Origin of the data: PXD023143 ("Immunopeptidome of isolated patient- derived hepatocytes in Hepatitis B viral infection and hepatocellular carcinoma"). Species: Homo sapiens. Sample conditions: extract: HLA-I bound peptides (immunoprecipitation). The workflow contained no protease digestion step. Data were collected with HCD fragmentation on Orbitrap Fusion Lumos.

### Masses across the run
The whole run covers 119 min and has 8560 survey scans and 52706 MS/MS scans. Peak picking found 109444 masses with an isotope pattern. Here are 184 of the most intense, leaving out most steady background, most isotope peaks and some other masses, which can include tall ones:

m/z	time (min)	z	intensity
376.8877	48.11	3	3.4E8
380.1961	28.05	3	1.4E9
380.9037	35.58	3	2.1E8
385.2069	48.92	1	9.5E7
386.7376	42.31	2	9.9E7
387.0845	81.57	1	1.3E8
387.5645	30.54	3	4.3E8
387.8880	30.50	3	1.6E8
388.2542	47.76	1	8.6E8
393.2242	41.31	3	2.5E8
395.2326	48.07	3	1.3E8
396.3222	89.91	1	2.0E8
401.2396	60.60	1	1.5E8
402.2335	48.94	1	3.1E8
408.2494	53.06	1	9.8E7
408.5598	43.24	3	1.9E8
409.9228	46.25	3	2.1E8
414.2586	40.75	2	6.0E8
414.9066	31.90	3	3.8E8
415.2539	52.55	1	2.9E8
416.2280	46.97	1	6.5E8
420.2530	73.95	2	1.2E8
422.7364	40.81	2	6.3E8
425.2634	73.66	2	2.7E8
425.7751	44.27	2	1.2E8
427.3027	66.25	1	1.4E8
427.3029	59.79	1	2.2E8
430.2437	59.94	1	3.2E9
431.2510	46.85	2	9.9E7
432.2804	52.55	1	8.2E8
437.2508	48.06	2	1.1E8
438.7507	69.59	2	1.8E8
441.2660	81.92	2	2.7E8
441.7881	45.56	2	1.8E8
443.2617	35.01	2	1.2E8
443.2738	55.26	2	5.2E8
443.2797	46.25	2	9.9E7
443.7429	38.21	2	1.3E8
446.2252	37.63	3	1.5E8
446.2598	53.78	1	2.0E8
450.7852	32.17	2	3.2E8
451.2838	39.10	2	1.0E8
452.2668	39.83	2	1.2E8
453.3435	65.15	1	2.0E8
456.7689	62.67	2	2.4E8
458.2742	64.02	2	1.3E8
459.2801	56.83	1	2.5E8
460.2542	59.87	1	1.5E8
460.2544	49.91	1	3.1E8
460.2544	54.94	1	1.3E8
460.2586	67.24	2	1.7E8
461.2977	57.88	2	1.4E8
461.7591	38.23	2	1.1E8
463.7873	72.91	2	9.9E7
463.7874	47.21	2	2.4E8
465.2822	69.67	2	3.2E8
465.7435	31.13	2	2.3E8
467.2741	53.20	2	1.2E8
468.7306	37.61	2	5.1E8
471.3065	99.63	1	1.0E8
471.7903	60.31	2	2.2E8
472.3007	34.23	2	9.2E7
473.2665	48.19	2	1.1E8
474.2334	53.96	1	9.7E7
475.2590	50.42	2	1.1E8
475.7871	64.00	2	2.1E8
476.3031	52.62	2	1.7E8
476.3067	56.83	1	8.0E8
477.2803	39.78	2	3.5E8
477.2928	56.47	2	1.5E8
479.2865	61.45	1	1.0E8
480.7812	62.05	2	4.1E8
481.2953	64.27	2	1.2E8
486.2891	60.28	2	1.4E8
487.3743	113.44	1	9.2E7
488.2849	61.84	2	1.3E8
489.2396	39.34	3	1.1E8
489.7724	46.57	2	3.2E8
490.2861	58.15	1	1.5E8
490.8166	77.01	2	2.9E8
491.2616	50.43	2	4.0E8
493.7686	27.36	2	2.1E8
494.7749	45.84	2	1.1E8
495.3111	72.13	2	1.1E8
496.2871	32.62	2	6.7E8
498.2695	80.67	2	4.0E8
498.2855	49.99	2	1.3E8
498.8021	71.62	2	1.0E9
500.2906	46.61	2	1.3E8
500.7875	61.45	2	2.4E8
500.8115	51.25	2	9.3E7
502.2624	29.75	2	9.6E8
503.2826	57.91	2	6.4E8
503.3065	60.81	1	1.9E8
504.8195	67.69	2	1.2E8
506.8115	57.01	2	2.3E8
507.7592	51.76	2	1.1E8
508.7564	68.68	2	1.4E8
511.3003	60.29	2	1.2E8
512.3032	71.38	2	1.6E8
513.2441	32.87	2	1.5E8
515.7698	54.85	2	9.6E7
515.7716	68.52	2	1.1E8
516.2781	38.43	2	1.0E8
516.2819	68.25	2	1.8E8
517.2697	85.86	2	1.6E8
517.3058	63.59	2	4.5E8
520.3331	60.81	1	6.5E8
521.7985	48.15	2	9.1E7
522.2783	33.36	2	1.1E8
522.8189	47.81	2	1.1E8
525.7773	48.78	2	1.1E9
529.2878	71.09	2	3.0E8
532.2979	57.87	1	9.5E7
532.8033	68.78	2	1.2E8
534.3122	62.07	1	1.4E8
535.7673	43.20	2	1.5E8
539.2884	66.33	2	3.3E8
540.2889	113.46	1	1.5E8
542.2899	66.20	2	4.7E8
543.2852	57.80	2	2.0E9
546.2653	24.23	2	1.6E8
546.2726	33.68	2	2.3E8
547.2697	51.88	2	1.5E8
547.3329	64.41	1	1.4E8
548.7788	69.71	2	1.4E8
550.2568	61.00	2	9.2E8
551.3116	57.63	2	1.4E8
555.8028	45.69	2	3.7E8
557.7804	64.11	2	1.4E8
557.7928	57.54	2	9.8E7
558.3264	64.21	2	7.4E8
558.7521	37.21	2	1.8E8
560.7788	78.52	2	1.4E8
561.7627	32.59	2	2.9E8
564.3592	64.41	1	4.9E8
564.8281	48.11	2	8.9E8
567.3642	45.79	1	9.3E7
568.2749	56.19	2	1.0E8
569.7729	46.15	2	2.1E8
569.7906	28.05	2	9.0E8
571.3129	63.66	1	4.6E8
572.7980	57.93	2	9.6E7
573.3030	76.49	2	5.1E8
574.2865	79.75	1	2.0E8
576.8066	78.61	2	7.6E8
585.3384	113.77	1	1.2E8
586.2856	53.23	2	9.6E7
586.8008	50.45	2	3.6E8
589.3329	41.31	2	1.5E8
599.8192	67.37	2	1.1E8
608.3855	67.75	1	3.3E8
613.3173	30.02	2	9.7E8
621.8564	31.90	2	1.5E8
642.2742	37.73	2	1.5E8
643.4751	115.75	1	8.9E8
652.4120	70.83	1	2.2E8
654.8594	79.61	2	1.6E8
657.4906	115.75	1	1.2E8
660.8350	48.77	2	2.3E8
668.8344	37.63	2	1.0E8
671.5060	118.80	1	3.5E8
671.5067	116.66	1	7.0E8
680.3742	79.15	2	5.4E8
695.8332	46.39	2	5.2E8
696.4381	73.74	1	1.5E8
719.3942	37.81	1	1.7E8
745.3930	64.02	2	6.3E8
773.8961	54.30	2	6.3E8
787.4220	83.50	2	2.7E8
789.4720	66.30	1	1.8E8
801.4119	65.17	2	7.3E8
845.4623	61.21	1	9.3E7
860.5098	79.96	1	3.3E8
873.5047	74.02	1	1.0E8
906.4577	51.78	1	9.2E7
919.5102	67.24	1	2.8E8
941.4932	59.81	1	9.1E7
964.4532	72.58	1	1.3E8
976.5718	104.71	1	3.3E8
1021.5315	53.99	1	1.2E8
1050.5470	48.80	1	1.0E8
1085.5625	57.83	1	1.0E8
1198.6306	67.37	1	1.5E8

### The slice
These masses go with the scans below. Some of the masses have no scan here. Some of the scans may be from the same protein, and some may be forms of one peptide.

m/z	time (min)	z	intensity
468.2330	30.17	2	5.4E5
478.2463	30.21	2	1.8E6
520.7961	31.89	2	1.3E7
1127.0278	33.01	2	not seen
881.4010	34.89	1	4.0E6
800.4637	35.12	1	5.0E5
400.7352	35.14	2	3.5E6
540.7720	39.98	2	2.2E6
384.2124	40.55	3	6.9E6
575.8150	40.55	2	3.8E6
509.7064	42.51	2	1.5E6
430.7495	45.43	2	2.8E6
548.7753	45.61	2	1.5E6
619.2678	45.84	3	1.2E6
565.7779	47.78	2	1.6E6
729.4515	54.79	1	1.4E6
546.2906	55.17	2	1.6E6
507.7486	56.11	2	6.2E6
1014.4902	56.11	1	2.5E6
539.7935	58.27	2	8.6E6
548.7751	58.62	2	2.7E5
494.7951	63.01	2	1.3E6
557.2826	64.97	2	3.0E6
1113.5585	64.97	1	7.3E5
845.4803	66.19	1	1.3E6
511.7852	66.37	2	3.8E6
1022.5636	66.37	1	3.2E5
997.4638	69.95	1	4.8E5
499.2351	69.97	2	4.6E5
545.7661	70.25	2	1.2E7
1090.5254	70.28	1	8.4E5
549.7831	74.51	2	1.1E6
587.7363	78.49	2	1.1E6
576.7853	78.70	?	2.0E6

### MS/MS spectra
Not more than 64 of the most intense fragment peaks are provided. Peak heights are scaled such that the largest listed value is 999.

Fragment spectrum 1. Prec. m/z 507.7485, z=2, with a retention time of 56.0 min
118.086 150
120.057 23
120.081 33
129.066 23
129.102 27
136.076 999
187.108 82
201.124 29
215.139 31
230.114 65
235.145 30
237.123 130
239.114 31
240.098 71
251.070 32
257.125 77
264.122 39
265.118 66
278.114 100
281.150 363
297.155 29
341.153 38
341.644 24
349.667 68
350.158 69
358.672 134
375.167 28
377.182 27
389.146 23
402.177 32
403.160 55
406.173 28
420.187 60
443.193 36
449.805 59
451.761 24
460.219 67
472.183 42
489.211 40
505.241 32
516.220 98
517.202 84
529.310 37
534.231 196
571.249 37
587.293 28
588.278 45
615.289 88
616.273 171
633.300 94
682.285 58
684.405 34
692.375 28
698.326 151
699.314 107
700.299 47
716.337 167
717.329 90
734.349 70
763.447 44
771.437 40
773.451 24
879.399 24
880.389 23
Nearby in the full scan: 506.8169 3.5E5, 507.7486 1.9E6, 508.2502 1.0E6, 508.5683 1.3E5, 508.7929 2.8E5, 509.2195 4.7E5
What each peak is: [(118.086, "y1"), (136.076, "imm Y"), (201.124, "internal-VT"), (237.123, "internal-TY-CO"), (239.114, "b2-H2O"), (240.098, "b2-NH3"), (257.125, "b2"), (265.118, "internal-TY"), (278.114, "internal-YN"), (281.150, "y2"), (377.182, "internal-YNV"), (402.177, "b3-H2O"), (403.160, "b3-NH3"), (406.173, "internal-QYN"), (420.187, "b3"), (505.241, "internal-QYNV"), (516.220, "b4-H2O"), (517.202, "b4-NH3"), (534.231, "b4"), (615.289, "b5-H2O"), (616.273, "b5-NH3"), (633.300, "b5"), (716.337, "b6-H2O"), (734.349, "b6"), (879.399, "b7-H2O"), (880.389, "b7-NH3")]
Match: QQYNVTYV
Estimated confidence: very high
Other possibilities: none

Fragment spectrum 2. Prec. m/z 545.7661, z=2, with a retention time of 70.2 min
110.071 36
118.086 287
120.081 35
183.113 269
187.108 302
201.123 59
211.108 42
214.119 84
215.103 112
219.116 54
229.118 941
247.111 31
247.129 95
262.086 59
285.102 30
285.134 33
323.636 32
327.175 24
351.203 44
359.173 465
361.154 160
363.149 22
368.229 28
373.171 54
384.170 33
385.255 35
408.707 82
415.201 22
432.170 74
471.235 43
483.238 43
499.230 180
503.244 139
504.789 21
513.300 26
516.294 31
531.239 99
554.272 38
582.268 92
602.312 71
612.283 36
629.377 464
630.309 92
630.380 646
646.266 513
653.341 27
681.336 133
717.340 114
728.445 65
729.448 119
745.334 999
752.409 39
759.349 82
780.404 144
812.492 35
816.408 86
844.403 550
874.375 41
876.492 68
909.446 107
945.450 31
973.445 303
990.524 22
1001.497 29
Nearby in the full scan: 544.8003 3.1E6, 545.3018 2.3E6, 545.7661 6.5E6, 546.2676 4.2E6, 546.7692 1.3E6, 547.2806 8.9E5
What each peak is: [(110.071, "imm H"), (118.086, "y1"), (120.081, "imm F"), (187.108, "a2"), (215.103, "b2"), (219.116, "internal-M(+15.99)V-CO"), (229.118, "y2-H2O"), (247.111, "internal-M(+15.99)V"), (247.129, "y2"), (285.102, "internal-HM(+15.99)"), (285.134, "internal-FH"), (323.636, "b5^2"), (373.171, "b6^2"), (384.170, "internal-HM(+15.99)V"), (432.170, "internal-FHM(+15.99)"), (471.235, "a4"), (483.238, "internal-HM(+15.99)VV"), (499.230, "b4"), (531.239, "internal-VFHM(+15.99)"), (582.268, "b5-CH4SO"), (646.266, "b5"), (681.336, "b6-CH4SO"), (717.340, "a6"), (745.334, "b6"), (780.404, "b7-CH4SO"), (816.408, "a7"), (844.403, "b7"), (909.446, "b8-CH4SO"), (945.450, "a8"), (973.445, "b8")]
Match: DVFHM(+15.99)VVEV
Estimated confidence: very high
Other possibilities: none
Likely co-fragmented peptide: VNM(+15.99)VPFPRL/2 at m/z 544.80, with b2 214.119, b3 361.154, y3 385.255, y5 629.377, y6 728.445

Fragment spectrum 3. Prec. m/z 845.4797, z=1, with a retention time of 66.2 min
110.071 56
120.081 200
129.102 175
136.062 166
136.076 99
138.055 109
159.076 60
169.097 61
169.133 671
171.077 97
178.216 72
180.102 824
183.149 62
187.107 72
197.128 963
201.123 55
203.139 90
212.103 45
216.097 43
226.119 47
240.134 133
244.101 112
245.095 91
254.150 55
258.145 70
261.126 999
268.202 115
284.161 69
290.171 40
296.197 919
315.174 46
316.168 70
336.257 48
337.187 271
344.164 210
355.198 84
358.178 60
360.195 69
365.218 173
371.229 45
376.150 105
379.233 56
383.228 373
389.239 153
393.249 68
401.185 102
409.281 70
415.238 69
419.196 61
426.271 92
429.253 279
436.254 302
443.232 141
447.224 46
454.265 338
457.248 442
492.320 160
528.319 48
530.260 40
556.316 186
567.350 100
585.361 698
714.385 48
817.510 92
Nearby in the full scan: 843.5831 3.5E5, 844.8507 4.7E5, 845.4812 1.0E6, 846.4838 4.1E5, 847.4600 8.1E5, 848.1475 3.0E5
What each peak is: [(197.128, "b2-CH4SO"), (203.139, "y2"), (240.134, "internal-VSA-H2O"), (258.145, "internal-VSA"), (261.126, "b2"), (290.171, "y3"), (296.197, "internal-PVV"), (344.164, "internal-M(+15.99)PV"), (358.178, "b3"), (371.229, "y4-H2O"), (383.228, "internal-PVVS"), (389.239, "y4"), (393.249, "b4-CH4SO"), (429.253, "a4"), (443.232, "internal-M(+15.99)PVV"), (454.265, "internal-PVVSA"), (457.248, "b4"), (492.320, "b5-CH4SO"), (528.319, "a5"), (556.316, "b5"), (567.350, "y6-H2O"), (585.361, "y6"), (714.385, "b7")]
Match: IM(+15.99)PVVSAI
Estimated confidence: very high
Other possibilities: none

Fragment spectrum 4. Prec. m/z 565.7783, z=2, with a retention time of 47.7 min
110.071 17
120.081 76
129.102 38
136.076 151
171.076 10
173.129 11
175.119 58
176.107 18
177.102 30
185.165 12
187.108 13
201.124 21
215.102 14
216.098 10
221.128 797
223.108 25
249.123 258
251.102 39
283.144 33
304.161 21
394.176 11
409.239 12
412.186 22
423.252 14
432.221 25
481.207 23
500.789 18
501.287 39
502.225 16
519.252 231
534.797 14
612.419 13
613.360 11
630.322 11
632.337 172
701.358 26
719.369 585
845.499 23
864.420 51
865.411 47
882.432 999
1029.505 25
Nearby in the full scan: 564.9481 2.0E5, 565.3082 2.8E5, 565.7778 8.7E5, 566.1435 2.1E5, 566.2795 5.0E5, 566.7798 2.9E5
What each peak is: [(120.081, "imm F"), (136.076, "imm Y"), (173.129, "internal-SI-CO"), (175.119, "y1"), (201.124, "internal-SI"), (216.098, "internal-SQ"), (221.128, "a2"), (223.108, "internal-YS-CO"), (249.123, "b2"), (251.102, "internal-YS"), (304.161, "y2"), (394.176, "b3-H2O"), (412.186, "b3"), (432.221, "y3"), (481.207, "b4-H2O"), (502.225, "y4-NH3"), (519.252, "y4"), (632.337, "y5"), (701.358, "y6-H2O"), (719.369, "y6"), (864.420, "y7-H2O"), (865.411, "y7-NH3"), (882.432, "y7"), (1029.505, "y8")]
Match: TFYSISQER
Estimated confidence: very high
Other possibilities: none

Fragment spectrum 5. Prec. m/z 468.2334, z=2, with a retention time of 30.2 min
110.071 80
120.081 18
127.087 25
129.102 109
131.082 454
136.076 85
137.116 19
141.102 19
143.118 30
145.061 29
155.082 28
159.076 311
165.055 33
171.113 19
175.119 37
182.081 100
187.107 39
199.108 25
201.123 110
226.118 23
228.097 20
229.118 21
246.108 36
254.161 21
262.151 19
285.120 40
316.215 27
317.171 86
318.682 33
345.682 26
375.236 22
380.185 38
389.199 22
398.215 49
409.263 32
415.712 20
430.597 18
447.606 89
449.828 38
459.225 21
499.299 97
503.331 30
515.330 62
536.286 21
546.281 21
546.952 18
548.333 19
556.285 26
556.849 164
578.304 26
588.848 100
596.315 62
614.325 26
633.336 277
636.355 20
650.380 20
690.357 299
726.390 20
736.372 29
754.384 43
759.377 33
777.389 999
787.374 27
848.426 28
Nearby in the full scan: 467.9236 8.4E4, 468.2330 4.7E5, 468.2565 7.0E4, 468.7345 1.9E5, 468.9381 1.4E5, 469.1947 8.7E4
What each peak is: [(127.087, "internal-GP-CO"), (131.082, "a2"), (136.076, "imm Y"), (145.061, "internal-SG"), (155.082, "internal-GP"), (159.076, "b2"), (171.113, "internal-PT-CO"), (182.081, "y1"), (199.108, "internal-PT"), (228.097, "b3-H2O"), (246.108, "b3"), (254.161, "internal-PR"), (285.120, "b4-H2O"), (317.171, "y5^2"), (345.682, "y6^2"), (380.185, "y3"), (389.199, "y7^2"), (398.215, "internal-SGPR"), (415.712, "y8-H2O^2"), (459.225, "precursor-H2O^2"), (536.286, "y4"), (556.285, "b6"), (633.336, "y5"), (690.357, "y6"), (726.390, "a8"), (736.372, "b8-H2O"), (754.384, "b8"), (759.377, "y7-H2O"), (777.389, "y7"), (848.426, "y8")]
Match: SASGPRPTY
Estimated confidence: very high
Other possibilities: none

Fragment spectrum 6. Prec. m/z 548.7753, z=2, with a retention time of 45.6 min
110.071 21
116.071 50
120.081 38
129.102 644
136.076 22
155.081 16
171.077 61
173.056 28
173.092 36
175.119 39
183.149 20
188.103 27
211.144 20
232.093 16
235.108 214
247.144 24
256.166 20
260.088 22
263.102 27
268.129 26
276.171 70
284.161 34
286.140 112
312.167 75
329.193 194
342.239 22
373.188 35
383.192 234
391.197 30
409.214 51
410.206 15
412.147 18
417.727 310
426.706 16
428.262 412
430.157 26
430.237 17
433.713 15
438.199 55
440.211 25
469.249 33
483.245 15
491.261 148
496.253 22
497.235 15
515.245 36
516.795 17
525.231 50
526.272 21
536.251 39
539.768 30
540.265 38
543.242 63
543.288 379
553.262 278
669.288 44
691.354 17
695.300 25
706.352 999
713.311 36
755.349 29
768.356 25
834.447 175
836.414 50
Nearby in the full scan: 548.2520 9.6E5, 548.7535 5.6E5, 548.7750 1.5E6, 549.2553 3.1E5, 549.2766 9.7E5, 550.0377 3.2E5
What each peak is: [(120.081, "imm F"), (136.076, "imm Y"), (155.081, "internal-PG"), (175.119, "y1"), (235.108, "a2"), (263.102, "b2"), (276.171, "internal-FK"), (312.167, "y3-NH3"), (329.193, "y3"), (373.188, "b3-H2O"), (391.197, "b3"), (409.214, "y7-NH3^2"), (417.727, "y7^2"), (428.262, "y4"), (491.261, "y8^2"), (536.251, "b4-H2O"), (539.768, "precursor-H2O^2"), (540.265, "precursor-NH3^2"), (543.288, "y5"), (669.288, "b5"), (706.352, "y6"), (768.356, "b6"), (834.447, "y7")]
Match: DFKYDVPGR
Estimated confidence: very high
Other possibilities: none

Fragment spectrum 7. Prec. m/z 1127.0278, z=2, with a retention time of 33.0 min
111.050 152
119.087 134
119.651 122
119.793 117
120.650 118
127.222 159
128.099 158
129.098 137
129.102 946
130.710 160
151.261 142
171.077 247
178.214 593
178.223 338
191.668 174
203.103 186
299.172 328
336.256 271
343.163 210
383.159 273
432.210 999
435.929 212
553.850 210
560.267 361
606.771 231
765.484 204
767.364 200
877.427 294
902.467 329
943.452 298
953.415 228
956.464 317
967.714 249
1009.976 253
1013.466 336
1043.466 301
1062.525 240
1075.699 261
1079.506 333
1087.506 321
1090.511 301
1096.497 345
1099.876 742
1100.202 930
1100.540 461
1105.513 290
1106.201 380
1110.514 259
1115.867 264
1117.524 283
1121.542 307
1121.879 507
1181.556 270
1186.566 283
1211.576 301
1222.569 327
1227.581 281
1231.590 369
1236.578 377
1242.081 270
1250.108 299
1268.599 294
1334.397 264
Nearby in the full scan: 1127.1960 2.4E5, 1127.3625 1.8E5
What each peak is: nothing assigned
Match: no confident match

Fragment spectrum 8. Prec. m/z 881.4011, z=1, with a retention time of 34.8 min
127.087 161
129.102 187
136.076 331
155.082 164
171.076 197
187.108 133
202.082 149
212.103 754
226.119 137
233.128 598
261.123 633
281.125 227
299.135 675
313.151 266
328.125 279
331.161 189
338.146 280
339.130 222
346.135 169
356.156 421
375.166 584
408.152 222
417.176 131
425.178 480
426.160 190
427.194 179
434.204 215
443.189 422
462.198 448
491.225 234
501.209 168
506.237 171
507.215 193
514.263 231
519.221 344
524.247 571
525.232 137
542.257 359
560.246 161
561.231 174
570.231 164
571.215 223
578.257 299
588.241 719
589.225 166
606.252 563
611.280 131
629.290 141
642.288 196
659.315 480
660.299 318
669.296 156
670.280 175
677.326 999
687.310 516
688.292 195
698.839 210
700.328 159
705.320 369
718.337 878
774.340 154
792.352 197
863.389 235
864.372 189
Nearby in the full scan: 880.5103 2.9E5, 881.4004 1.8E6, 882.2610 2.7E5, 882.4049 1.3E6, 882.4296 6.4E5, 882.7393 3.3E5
What each peak is: [(136.076, "imm Y"), (233.128, "a2"), (261.123, "b2"), (281.125, "internal-PNS-H2O"), (299.135, "internal-PNS"), (331.161, "internal-SGSV"), (346.135, "internal-NSGS"), (356.156, "internal-PNSG"), (375.166, "b3"), (434.204, "a4"), (443.189, "internal-PNSGS"), (462.198, "b4"), (491.225, "a5"), (501.209, "b5-H2O"), (519.221, "b5"), (542.257, "internal-PNSGSV"), (578.257, "a6"), (588.241, "b6-H2O"), (589.225, "b6-NH3"), (606.252, "b6"), (677.326, "a7"), (687.310, "b7-H2O"), (688.292, "b7-NH3"), (700.328, "y8-H2O"), (705.320, "b7"), (718.337, "y8"), (774.340, "b8-H2O"), (792.352, "b8"), (863.389, "precursor-H2O"), (864.372, "precursor-NH3")]
Match: YPNSGSVSA
Estimated confidence: moderate
Other possibilities: PNSGSVSAY (very low)
The fragments do not clearly separate these candidates.

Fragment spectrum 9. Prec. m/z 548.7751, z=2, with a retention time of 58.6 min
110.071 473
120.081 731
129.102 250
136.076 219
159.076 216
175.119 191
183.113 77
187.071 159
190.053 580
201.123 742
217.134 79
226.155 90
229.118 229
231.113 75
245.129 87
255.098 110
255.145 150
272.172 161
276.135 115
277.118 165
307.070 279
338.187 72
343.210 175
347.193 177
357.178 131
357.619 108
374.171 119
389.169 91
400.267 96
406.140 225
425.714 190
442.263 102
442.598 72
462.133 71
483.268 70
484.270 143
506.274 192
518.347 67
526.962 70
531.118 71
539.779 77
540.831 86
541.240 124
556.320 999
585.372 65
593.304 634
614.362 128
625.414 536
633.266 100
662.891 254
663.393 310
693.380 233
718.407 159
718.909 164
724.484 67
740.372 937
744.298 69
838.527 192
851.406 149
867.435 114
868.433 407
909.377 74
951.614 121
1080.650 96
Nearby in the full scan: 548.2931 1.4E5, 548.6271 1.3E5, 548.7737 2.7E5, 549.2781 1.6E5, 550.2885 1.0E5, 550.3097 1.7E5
What each peak is: [(120.081, "imm F"), (136.076, "imm Y"), (175.119, "y1"), (201.123, "a2"), (229.118, "b2"), (245.129, "y4-NH3^2"), (255.145, "y2-NH3"), (272.172, "y2"), (343.210, "y3"), (357.178, "b3"), (425.714, "y7-H2O^2"), (506.274, "y4"), (593.304, "y5"), (740.372, "y6"), (851.406, "y7-NH3"), (868.433, "y7")]
Match: DLQFSYAPR
Estimated confidence: very high
Other possibilities: none

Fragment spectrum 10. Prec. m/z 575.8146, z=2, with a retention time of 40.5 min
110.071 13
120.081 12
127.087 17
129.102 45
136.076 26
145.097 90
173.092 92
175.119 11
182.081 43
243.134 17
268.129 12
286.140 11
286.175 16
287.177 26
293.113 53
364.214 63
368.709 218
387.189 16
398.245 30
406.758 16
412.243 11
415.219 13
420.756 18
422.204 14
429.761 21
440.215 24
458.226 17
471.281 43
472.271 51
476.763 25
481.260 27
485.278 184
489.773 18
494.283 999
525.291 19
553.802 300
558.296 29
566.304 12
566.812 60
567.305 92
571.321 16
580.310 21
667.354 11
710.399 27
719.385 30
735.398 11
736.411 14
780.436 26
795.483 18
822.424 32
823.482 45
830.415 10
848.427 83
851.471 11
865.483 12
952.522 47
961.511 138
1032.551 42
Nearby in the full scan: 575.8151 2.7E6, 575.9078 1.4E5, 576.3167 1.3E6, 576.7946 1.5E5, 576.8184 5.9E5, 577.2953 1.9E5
What each peak is: [(136.076, "imm Y"), (145.097, "a2"), (173.092, "b2"), (182.081, "y1"), (243.134, "internal-LE"), (286.175, "b3"), (293.113, "y2-H2O"), (364.214, "b6^2"), (368.709, "y5^2"), (412.243, "b7-NH3^2"), (415.219, "b4"), (420.756, "b7^2"), (476.763, "b8-NH3^2"), (481.260, "y7-NH3^2"), (485.278, "b8^2"), (489.773, "y7^2"), (525.291, "y8^2"), (566.812, "precursor-H2O^2"), (567.305, "precursor-NH3^2"), (571.321, "b5"), (580.310, "y4"), (710.399, "b6-NH3"), (719.385, "y5-NH3"), (736.411, "y5"), (823.482, "b7-NH3"), (848.427, "y6-NH3"), (952.522, "b8-NH3"), (961.511, "y7-NH3"), (1032.551, "y8-NH3")]
Match: TALERRIEY
Estimated confidence: very high
Other possibilities: none

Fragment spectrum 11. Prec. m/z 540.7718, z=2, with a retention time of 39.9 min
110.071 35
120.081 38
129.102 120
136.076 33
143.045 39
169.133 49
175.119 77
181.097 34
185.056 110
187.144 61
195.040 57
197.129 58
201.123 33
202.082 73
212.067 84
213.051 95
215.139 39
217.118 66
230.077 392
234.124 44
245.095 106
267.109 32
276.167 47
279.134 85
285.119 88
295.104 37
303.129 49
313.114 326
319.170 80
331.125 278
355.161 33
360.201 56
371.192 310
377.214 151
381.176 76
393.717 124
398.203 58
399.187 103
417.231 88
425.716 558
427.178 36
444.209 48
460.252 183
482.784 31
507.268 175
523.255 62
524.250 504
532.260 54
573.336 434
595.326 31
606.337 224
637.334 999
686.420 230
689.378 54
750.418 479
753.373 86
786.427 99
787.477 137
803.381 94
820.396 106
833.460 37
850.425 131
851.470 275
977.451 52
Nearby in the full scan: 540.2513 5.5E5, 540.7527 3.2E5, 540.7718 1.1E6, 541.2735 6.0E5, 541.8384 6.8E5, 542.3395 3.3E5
What each peak is: [(175.119, "y1"), (187.144, "internal-TL-CO"), (197.129, "internal-TL-H2O"), (202.082, "a2"), (212.067, "b2-H2O"), (213.051, "b2-NH3"), (215.139, "internal-TL"), (230.077, "b2"), (276.167, "y2"), (303.129, "a3"), (313.114, "b3-H2O"), (319.170, "y5^2"), (331.125, "b3"), (377.214, "y3"), (417.231, "y7-H2O^2"), (427.178, "b4-NH3"), (444.209, "b4"), (460.252, "y4-CH4SO"), (524.250, "y4"), (532.260, "precursor-NH3^2"), (573.336, "y5-CH4SO"), (637.334, "y5"), (686.420, "y6-CH4SO"), (750.418, "y6"), (833.460, "y7-H2O"), (851.470, "y7")]
Match: DNTLIM(+15.99)TTR
Estimated confidence: very high
Other possibilities: none

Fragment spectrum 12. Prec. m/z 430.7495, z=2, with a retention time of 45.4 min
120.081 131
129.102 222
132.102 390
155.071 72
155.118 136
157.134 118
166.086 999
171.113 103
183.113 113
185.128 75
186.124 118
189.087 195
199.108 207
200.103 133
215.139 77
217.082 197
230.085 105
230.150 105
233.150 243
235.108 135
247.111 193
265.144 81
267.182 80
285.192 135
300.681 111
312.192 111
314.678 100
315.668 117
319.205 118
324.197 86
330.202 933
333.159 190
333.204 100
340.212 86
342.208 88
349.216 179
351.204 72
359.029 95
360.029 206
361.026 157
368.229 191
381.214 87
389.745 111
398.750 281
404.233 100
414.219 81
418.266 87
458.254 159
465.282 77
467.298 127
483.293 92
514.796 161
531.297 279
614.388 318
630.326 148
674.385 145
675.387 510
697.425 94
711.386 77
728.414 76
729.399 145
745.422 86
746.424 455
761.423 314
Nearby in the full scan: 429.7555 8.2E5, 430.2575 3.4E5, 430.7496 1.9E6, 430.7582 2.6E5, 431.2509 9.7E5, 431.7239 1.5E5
What each peak is: [(132.102, "y1"), (183.113, "b2-CH4SO"), (215.139, "y2-H2O"), (233.150, "y2"), (247.111, "b2"), (285.192, "internal-GKV"), (312.192, "y3-H2O"), (314.678, "b6^2"), (330.202, "y3"), (333.159, "internal-M(+15.99)GK"), (349.216, "y7-CH4SO^2"), (368.229, "b4-CH4SO"), (381.214, "y7^2"), (398.750, "precursor-CH4SO^2"), (414.219, "b4-H2O"), (467.298, "b5-CH4SO"), (531.297, "b5"), (614.388, "y6"), (697.425, "y7-CH4SO"), (711.386, "b7-H2O"), (729.399, "b7"), (761.423, "y7")]
Match: VM(+15.99)GKVPTI
Estimated confidence: very high
Other possibilities: none

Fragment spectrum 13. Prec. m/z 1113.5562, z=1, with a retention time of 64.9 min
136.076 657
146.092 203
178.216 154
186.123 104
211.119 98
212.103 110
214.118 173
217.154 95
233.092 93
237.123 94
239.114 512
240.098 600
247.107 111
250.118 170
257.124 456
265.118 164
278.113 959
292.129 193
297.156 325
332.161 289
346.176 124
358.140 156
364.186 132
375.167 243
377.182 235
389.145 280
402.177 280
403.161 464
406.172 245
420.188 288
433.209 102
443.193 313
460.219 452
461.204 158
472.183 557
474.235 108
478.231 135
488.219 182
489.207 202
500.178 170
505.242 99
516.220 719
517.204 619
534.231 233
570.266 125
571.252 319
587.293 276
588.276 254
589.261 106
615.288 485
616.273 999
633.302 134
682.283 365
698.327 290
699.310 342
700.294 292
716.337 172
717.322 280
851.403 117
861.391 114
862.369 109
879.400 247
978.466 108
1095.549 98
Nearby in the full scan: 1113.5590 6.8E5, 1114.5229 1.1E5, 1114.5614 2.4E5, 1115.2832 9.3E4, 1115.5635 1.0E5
Relative to scan 1, this peptide measures about 99.07 Da heavier. Recurring here: that scan's b2, b3, b4 and b5. Moved by the same mass: that scan's y1 to 217.154 (y2 here).
What each peak is: [(136.076, "imm Y"), (217.154, "y2"), (257.124, "b2"), (346.176, "internal-VTY-H2O"), (364.186, "internal-VTY"), (377.182, "internal-YNV"), (406.172, "internal-QYN"), (420.188, "b3"), (478.231, "internal-YNVT"), (505.242, "internal-QYNV"), (516.220, "b4-H2O"), (517.204, "b4-NH3"), (534.231, "b4"), (615.288, "b5-H2O"), (616.273, "b5-NH3"), (633.302, "b5"), (716.337, "b6-H2O"), (717.322, "b6-NH3"), (879.400, "b7-H2O"), (978.466, "b8-H2O"), (1095.549, "precursor-H2O")]
Match: QQYNVTYVV
Estimated confidence: very high
Other possibilities: none

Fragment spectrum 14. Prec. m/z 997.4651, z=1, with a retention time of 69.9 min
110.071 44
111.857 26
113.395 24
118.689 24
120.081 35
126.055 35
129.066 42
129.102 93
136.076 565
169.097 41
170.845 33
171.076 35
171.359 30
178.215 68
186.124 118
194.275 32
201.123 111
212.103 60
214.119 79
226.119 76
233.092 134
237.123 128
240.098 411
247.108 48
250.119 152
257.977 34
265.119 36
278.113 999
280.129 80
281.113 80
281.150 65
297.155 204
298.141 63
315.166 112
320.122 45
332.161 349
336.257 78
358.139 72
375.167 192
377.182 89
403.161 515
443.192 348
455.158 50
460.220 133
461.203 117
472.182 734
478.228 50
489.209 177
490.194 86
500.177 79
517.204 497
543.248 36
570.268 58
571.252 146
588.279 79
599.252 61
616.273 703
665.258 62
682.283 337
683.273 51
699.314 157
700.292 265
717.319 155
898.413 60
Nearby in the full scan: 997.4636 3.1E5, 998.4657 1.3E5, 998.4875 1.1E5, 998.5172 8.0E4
Relative to scan 1, the neutral mass is about 17.02 Da lighter. Shared peaks include that scan's y2. Moved by the same mass: that scan's b2 to 240.098, b3 to 403.161, b4 to 517.204, b5 to 616.273, b6 to 717.319.
What each peak is: [(136.076, "imm Y"), (212.103, "a2"), (240.098, "b2"), (281.150, "y2"), (297.155, "internal-NVT-H2O"), (315.166, "internal-NVT"), (375.167, "a3"), (377.182, "internal-YNV"), (403.161, "b3"), (478.228, "internal-YNVT"), (489.209, "a4"), (500.177, "b4-NH3"), (517.204, "b4"), (588.279, "a5"), (599.252, "b5-NH3"), (616.273, "b5"), (699.314, "b6-H2O"), (700.292, "b6-NH3"), (717.319, "b6")]
Match: (-17.03)-QQYNVTYV
Estimated confidence: very high
Other possibilities: none

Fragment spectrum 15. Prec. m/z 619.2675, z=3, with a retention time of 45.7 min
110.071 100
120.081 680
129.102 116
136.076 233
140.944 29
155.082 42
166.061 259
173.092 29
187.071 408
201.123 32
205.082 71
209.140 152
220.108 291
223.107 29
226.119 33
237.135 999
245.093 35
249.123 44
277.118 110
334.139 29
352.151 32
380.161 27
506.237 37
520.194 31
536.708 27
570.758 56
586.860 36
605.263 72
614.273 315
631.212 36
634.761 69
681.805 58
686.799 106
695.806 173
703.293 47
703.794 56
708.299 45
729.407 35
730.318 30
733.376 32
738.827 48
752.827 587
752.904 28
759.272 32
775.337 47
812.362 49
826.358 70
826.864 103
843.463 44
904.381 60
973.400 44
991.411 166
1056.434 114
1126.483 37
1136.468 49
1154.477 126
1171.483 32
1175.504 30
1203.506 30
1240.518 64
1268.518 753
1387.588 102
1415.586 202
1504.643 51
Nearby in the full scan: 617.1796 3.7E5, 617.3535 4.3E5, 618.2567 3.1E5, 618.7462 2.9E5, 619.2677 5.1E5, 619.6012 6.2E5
What each peak is: nothing assigned
Match: unknown

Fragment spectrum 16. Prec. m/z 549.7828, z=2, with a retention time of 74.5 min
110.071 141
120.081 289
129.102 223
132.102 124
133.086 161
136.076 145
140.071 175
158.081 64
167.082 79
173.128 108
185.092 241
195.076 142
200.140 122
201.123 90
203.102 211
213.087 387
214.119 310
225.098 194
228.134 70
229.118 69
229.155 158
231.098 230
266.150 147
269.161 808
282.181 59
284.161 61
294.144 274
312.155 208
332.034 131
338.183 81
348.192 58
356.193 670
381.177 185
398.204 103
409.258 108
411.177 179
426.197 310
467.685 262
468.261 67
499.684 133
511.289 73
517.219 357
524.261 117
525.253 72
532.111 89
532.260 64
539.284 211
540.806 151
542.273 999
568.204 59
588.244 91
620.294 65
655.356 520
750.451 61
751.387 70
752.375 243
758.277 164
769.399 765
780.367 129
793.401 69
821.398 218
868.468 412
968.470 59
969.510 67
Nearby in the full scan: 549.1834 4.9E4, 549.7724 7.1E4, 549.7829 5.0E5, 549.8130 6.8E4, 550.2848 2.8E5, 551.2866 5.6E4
What each peak is: [(110.071, "imm H"), (132.102, "y1"), (173.128, "internal-TV-CO"), (200.140, "internal-NI-CO"), (201.123, "internal-TV"), (203.102, "a2"), (213.087, "b2-H2O"), (214.119, "internal-VN"), (225.098, "internal-SH"), (228.134, "internal-NI"), (231.098, "b2"), (269.161, "y2"), (312.155, "b3-H2O"), (338.183, "y3-H2O"), (356.193, "y3"), (411.177, "internal-WSH"), (426.197, "b4-H2O"), (524.261, "y4-H2O"), (539.284, "b5-H2O"), (542.273, "y4"), (655.356, "y5"), (751.387, "y6-H2O"), (752.375, "y6-NH3"), (769.399, "y6"), (868.468, "y7"), (969.510, "y8")]
Match: ETVNIWSHL
Estimated confidence: very high
Other possibilities: none

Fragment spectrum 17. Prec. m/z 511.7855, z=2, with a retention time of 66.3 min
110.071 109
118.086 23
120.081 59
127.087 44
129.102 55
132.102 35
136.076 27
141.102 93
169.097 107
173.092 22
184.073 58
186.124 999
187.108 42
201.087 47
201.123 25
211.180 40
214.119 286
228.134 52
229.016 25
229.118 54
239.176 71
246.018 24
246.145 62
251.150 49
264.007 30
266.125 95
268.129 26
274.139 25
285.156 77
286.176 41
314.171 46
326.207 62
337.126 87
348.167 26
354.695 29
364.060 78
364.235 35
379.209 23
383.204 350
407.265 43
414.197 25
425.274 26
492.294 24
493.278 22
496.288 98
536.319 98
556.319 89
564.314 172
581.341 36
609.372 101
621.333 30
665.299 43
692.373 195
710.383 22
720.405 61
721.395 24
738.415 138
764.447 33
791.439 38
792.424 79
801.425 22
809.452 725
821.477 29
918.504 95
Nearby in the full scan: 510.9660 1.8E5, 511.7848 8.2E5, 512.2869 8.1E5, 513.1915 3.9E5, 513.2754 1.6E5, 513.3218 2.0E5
What each peak is: [(110.071, "imm H"), (118.086, "y1"), (173.092, "internal-AE-CO"), (186.124, "a2"), (201.087, "internal-AE"), (214.119, "b2"), (228.134, "y2-H2O"), (229.118, "y2-NH3"), (246.145, "y2"), (251.150, "internal-LH"), (266.125, "internal-HQ"), (268.129, "b3-NH3"), (285.156, "b3"), (314.171, "internal-AEL"), (364.235, "internal-LLH"), (379.209, "internal-LHQ"), (383.204, "y3"), (414.197, "b4"), (492.294, "internal-LLHQ"), (493.278, "internal-ELLH"), (496.288, "y4"), (609.372, "y5"), (720.405, "y6-H2O"), (721.395, "y6-NH3"), (738.415, "y6"), (791.439, "y7-H2O"), (792.424, "y7-NH3"), (809.452, "y7")]
Match: NVAELLHQV
Estimated confidence: very high
Other possibilities: none

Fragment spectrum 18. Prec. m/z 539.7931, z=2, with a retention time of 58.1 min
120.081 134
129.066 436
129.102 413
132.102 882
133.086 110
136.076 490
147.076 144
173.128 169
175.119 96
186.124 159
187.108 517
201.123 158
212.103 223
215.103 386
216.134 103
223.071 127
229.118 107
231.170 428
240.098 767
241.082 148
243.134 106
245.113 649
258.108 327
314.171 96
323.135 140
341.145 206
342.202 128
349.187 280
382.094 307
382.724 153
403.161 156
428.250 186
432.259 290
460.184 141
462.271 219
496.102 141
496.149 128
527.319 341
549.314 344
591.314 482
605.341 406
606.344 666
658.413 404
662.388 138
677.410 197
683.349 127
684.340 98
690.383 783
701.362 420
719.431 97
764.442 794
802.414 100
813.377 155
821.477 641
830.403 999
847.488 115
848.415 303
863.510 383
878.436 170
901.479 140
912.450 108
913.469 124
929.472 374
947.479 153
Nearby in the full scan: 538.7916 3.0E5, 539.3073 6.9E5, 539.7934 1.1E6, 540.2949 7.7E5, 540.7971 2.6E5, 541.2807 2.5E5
What each peak is: [(132.102, "y1"), (136.076, "imm Y"), (231.170, "y2"), (240.098, "b2-H2O"), (241.082, "b2-NH3"), (258.108, "b2"), (342.202, "y3-H2O"), (349.187, "internal-YGK"), (403.161, "b3-H2O"), (428.250, "internal-GKIE"), (460.184, "b4-H2O"), (462.271, "internal-YGKI"), (658.413, "y6"), (701.362, "b6-H2O"), (821.477, "y7"), (830.403, "b7-H2O"), (848.415, "b7"), (929.472, "b8-H2O"), (947.479, "b8")]
Match: EQYGKIEVI
Estimated confidence: very high
Other possibilities: none
Likely co-fragmented peptide: DVVSKFLNR/2 at m/z 539.31, with y1 175.119, b2 215.103, b3 314.171, y4 549.314, y5 677.410, y6 764.442, y7 863.510

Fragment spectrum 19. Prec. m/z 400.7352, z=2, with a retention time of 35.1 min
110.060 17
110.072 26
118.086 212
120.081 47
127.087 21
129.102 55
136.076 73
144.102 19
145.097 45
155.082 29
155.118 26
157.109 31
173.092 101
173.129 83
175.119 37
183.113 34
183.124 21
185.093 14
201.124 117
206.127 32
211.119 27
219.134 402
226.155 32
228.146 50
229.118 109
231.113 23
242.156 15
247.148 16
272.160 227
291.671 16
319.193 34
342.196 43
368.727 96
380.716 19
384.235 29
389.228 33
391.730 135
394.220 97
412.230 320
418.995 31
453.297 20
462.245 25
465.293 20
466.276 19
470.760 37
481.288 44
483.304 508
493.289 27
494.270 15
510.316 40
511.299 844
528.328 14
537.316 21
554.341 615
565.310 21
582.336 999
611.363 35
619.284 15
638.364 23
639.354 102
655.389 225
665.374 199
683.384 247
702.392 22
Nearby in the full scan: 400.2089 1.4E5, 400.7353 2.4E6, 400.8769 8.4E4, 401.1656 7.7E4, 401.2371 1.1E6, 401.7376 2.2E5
What each peak is: [(118.086, "y1"), (145.097, "internal-AT-CO"), (155.082, "internal-AT-H2O"), (173.092, "internal-AT"), (185.093, "internal-PS"), (201.124, "y2-H2O"), (211.119, "b2-NH3"), (219.134, "y2"), (228.146, "b2"), (247.148, "b5-H2O^2"), (272.160, "y3-H2O"), (291.671, "b6^2"), (342.196, "b7^2"), (384.235, "a4"), (391.730, "precursor-H2O^2"), (394.220, "b4-H2O"), (412.230, "b4"), (483.304, "a5"), (493.289, "b5-H2O"), (494.270, "b5-NH3"), (511.299, "b5"), (554.341, "a6"), (565.310, "b6-NH3"), (582.336, "b6"), (655.389, "a7"), (665.374, "b7-H2O"), (683.384, "b7")]
Match: RAPSVATV
Estimated confidence: very high
Other possibilities: none

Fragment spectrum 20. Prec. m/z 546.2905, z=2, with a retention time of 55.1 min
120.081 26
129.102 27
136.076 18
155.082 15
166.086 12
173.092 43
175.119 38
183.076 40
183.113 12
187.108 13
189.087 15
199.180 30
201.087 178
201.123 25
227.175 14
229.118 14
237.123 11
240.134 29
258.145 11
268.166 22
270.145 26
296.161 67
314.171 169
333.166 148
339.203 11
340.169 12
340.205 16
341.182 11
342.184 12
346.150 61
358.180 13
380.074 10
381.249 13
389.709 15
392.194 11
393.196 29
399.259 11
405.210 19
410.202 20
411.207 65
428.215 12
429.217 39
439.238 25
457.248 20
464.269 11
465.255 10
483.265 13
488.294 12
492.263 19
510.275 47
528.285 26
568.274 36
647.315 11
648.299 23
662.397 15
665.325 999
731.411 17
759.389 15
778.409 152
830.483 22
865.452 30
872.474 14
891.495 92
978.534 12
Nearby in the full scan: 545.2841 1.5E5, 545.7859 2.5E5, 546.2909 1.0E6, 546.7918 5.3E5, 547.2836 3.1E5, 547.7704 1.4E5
What each peak is: [(136.076, "imm Y"), (173.092, "a2"), (175.119, "y1"), (183.076, "b2-H2O"), (199.180, "internal-LL-CO"), (201.087, "b2"), (227.175, "internal-LL"), (296.161, "b3-H2O"), (314.171, "b3"), (333.166, "y5^2"), (389.709, "y6^2"), (405.210, "y3"), (568.274, "y4"), (647.315, "y5-H2O"), (648.299, "y5-NH3"), (665.325, "y5"), (778.409, "y6"), (891.495, "y7")]
Match: EALLPYTER
Estimated confidence: very high
Other possibilities: none

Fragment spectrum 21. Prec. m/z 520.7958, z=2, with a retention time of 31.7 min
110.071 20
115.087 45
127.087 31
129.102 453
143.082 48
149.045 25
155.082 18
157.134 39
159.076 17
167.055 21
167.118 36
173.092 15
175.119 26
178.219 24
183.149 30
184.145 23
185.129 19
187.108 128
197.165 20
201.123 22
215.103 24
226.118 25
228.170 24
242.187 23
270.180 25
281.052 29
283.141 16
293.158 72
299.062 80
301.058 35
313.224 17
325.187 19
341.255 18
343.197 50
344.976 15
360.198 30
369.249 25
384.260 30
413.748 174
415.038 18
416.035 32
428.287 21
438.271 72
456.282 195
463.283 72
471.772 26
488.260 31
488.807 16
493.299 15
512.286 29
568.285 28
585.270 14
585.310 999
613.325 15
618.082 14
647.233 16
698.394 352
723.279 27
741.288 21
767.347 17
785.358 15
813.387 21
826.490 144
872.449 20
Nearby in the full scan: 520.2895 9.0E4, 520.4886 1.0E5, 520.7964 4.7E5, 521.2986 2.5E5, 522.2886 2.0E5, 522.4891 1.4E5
What each peak is: [(175.119, "y1"), (187.108, "a2"), (215.103, "b2"), (226.118, "internal-PQ"), (228.170, "internal-VK"), (242.187, "internal-KL"), (283.141, "internal-PQG"), (293.158, "y5^2"), (325.187, "b3-H2O"), (341.255, "internal-VKL"), (343.197, "b3"), (360.198, "y3"), (413.748, "y7^2"), (428.287, "a4"), (438.271, "b4-H2O"), (456.282, "b4"), (463.283, "y8^2"), (488.260, "y4"), (512.286, "precursor-NH3^2"), (568.285, "y5-NH3"), (585.310, "y5"), (698.394, "y6"), (826.490, "y7")]
Match: DVKLPQGQR
Estimated confidence: very high
Other possibilities: none

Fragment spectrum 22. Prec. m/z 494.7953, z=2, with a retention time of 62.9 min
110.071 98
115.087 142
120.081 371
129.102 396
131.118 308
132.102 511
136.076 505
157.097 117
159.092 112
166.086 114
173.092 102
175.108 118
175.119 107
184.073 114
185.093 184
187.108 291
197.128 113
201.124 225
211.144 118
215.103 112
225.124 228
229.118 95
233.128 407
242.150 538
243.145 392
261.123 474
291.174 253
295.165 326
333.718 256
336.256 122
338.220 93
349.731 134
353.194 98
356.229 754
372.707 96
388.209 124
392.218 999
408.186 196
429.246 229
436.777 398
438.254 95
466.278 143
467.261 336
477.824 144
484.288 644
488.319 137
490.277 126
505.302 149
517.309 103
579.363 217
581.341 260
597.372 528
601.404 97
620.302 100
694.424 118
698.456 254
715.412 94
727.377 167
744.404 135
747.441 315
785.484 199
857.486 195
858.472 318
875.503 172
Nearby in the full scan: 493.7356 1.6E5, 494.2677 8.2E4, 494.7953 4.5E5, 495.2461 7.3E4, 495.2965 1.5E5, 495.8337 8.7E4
What each peak is: [(132.102, "y1"), (136.076, "imm Y"), (211.144, "internal-IP"), (225.124, "b2-NH3"), (233.128, "internal-PY-CO"), (242.150, "b2"), (243.145, "internal-NK"), (261.123, "internal-PY"), (295.165, "y2"), (356.229, "internal-NKI"), (392.218, "y3"), (429.246, "b7^2"), (438.254, "y7^2"), (466.278, "b4-H2O"), (467.261, "b4-NH3"), (484.288, "b4"), (505.302, "y4"), (579.363, "b5-H2O"), (597.372, "b5"), (694.424, "b6"), (747.441, "y6"), (857.486, "b7"), (858.472, "y7-NH3"), (875.503, "y7")]
Match: IQNKIPYL
Estimated confidence: very high
Other possibilities: none

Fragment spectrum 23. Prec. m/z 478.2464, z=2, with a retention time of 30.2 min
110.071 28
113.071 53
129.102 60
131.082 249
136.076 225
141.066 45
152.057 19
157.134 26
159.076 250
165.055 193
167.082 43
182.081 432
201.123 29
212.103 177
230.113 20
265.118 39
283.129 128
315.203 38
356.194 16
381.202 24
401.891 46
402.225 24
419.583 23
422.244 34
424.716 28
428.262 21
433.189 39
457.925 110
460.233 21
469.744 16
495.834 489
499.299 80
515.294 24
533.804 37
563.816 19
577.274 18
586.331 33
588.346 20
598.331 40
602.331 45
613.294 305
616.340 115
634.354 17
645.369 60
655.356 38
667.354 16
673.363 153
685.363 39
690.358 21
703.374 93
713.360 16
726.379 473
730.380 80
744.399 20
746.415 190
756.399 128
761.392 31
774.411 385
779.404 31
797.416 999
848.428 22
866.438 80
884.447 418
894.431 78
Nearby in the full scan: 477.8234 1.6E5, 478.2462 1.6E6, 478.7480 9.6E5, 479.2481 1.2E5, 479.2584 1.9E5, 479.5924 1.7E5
What each peak is: [(131.082, "a2"), (136.076, "imm Y"), (141.066, "b2-H2O"), (159.076, "b2"), (182.081, "y1"), (212.103, "b3-H2O"), (230.113, "b3"), (265.118, "y2-H2O"), (283.129, "y2"), (428.262, "internal-SAIR"), (499.299, "b5"), (586.331, "b6"), (613.294, "y5"), (645.369, "a7"), (655.356, "b7-H2O"), (673.363, "b7"), (726.379, "y6"), (746.415, "a8"), (756.399, "b8-H2O"), (774.411, "b8"), (779.404, "y7-H2O"), (797.416, "y7"), (866.438, "y8-H2O"), (884.447, "y8")]
Match: ASAIRSSTY
Estimated confidence: very high
Other possibilities: none

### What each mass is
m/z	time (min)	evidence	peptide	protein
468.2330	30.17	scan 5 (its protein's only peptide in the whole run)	SASGPRPTY	CD46 (rests on one peptide)
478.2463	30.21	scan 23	ASAIRSSTY	RFX1
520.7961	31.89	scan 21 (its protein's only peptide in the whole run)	DVKLPQGQR	SLC25A10 (rests on one peptide)
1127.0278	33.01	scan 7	not assigned	-
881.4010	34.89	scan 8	YPNSGSVSA (uncertain)	FLNB, if the peptide is right
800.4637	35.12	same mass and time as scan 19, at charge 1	RAPSVATV	FLNB
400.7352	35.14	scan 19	RAPSVATV	FLNB
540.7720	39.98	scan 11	DNTLIM(+15.99)TTR	BBS1
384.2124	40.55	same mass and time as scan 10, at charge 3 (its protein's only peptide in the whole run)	TALERRIEY	BRK1 (rests on one peptide)
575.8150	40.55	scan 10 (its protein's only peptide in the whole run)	TALERRIEY	BRK1 (rests on one peptide)
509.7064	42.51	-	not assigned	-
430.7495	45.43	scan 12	VM(+15.99)GKVPTI	CAP1
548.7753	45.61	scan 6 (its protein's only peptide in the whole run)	DFKYDVPGR	ERRFI1 (rests on one peptide)
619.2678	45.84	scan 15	not assigned	-
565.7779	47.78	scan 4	TFYSISQER	COA3
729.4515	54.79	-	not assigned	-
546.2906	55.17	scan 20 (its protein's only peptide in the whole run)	EALLPYTER	TBL3 (rests on one peptide)
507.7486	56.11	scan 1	QQYNVTYV	FLNB
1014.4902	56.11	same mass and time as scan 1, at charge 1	QQYNVTYV	FLNB
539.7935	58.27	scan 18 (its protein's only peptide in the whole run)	EQYGKIEVI	HNRNPA1 (or a close relative) (rests on one peptide)
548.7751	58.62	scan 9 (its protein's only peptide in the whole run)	DLQFSYAPR	ZNF598 (rests on one peptide)
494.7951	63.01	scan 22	IQNKIPYL	FLNB
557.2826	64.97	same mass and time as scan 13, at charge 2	QQYNVTYVV	FLNB
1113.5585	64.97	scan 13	QQYNVTYVV	FLNB
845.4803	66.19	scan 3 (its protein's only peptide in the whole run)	IM(+15.99)PVVSAI	KMT2A (rests on one peptide)
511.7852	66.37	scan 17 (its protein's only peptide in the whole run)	NVAELLHQV	ZAP70 (rests on one peptide)
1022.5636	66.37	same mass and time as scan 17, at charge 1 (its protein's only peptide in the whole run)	NVAELLHQV	ZAP70 (rests on one peptide)
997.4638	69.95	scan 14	(-17.03)-QQYNVTYV	FLNB
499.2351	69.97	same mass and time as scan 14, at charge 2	(-17.03)-QQYNVTYV	FLNB
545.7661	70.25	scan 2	DVFHM(+15.99)VVEV	PPA1
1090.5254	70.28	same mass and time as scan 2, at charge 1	DVFHM(+15.99)VVEV	PPA1
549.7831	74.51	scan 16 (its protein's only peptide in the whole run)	ETVNIWSHL	PAQR3 (rests on one peptide)
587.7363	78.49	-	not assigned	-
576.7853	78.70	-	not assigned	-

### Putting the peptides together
- Scans 1, 13, 14, 19 and 22: 4 peptides of Filamin-B (FLNB, O75369). These scans cover residues 149-156, 2104-2111 and 2567-2575 of its 2602 residues. Scan 8 may belong here too.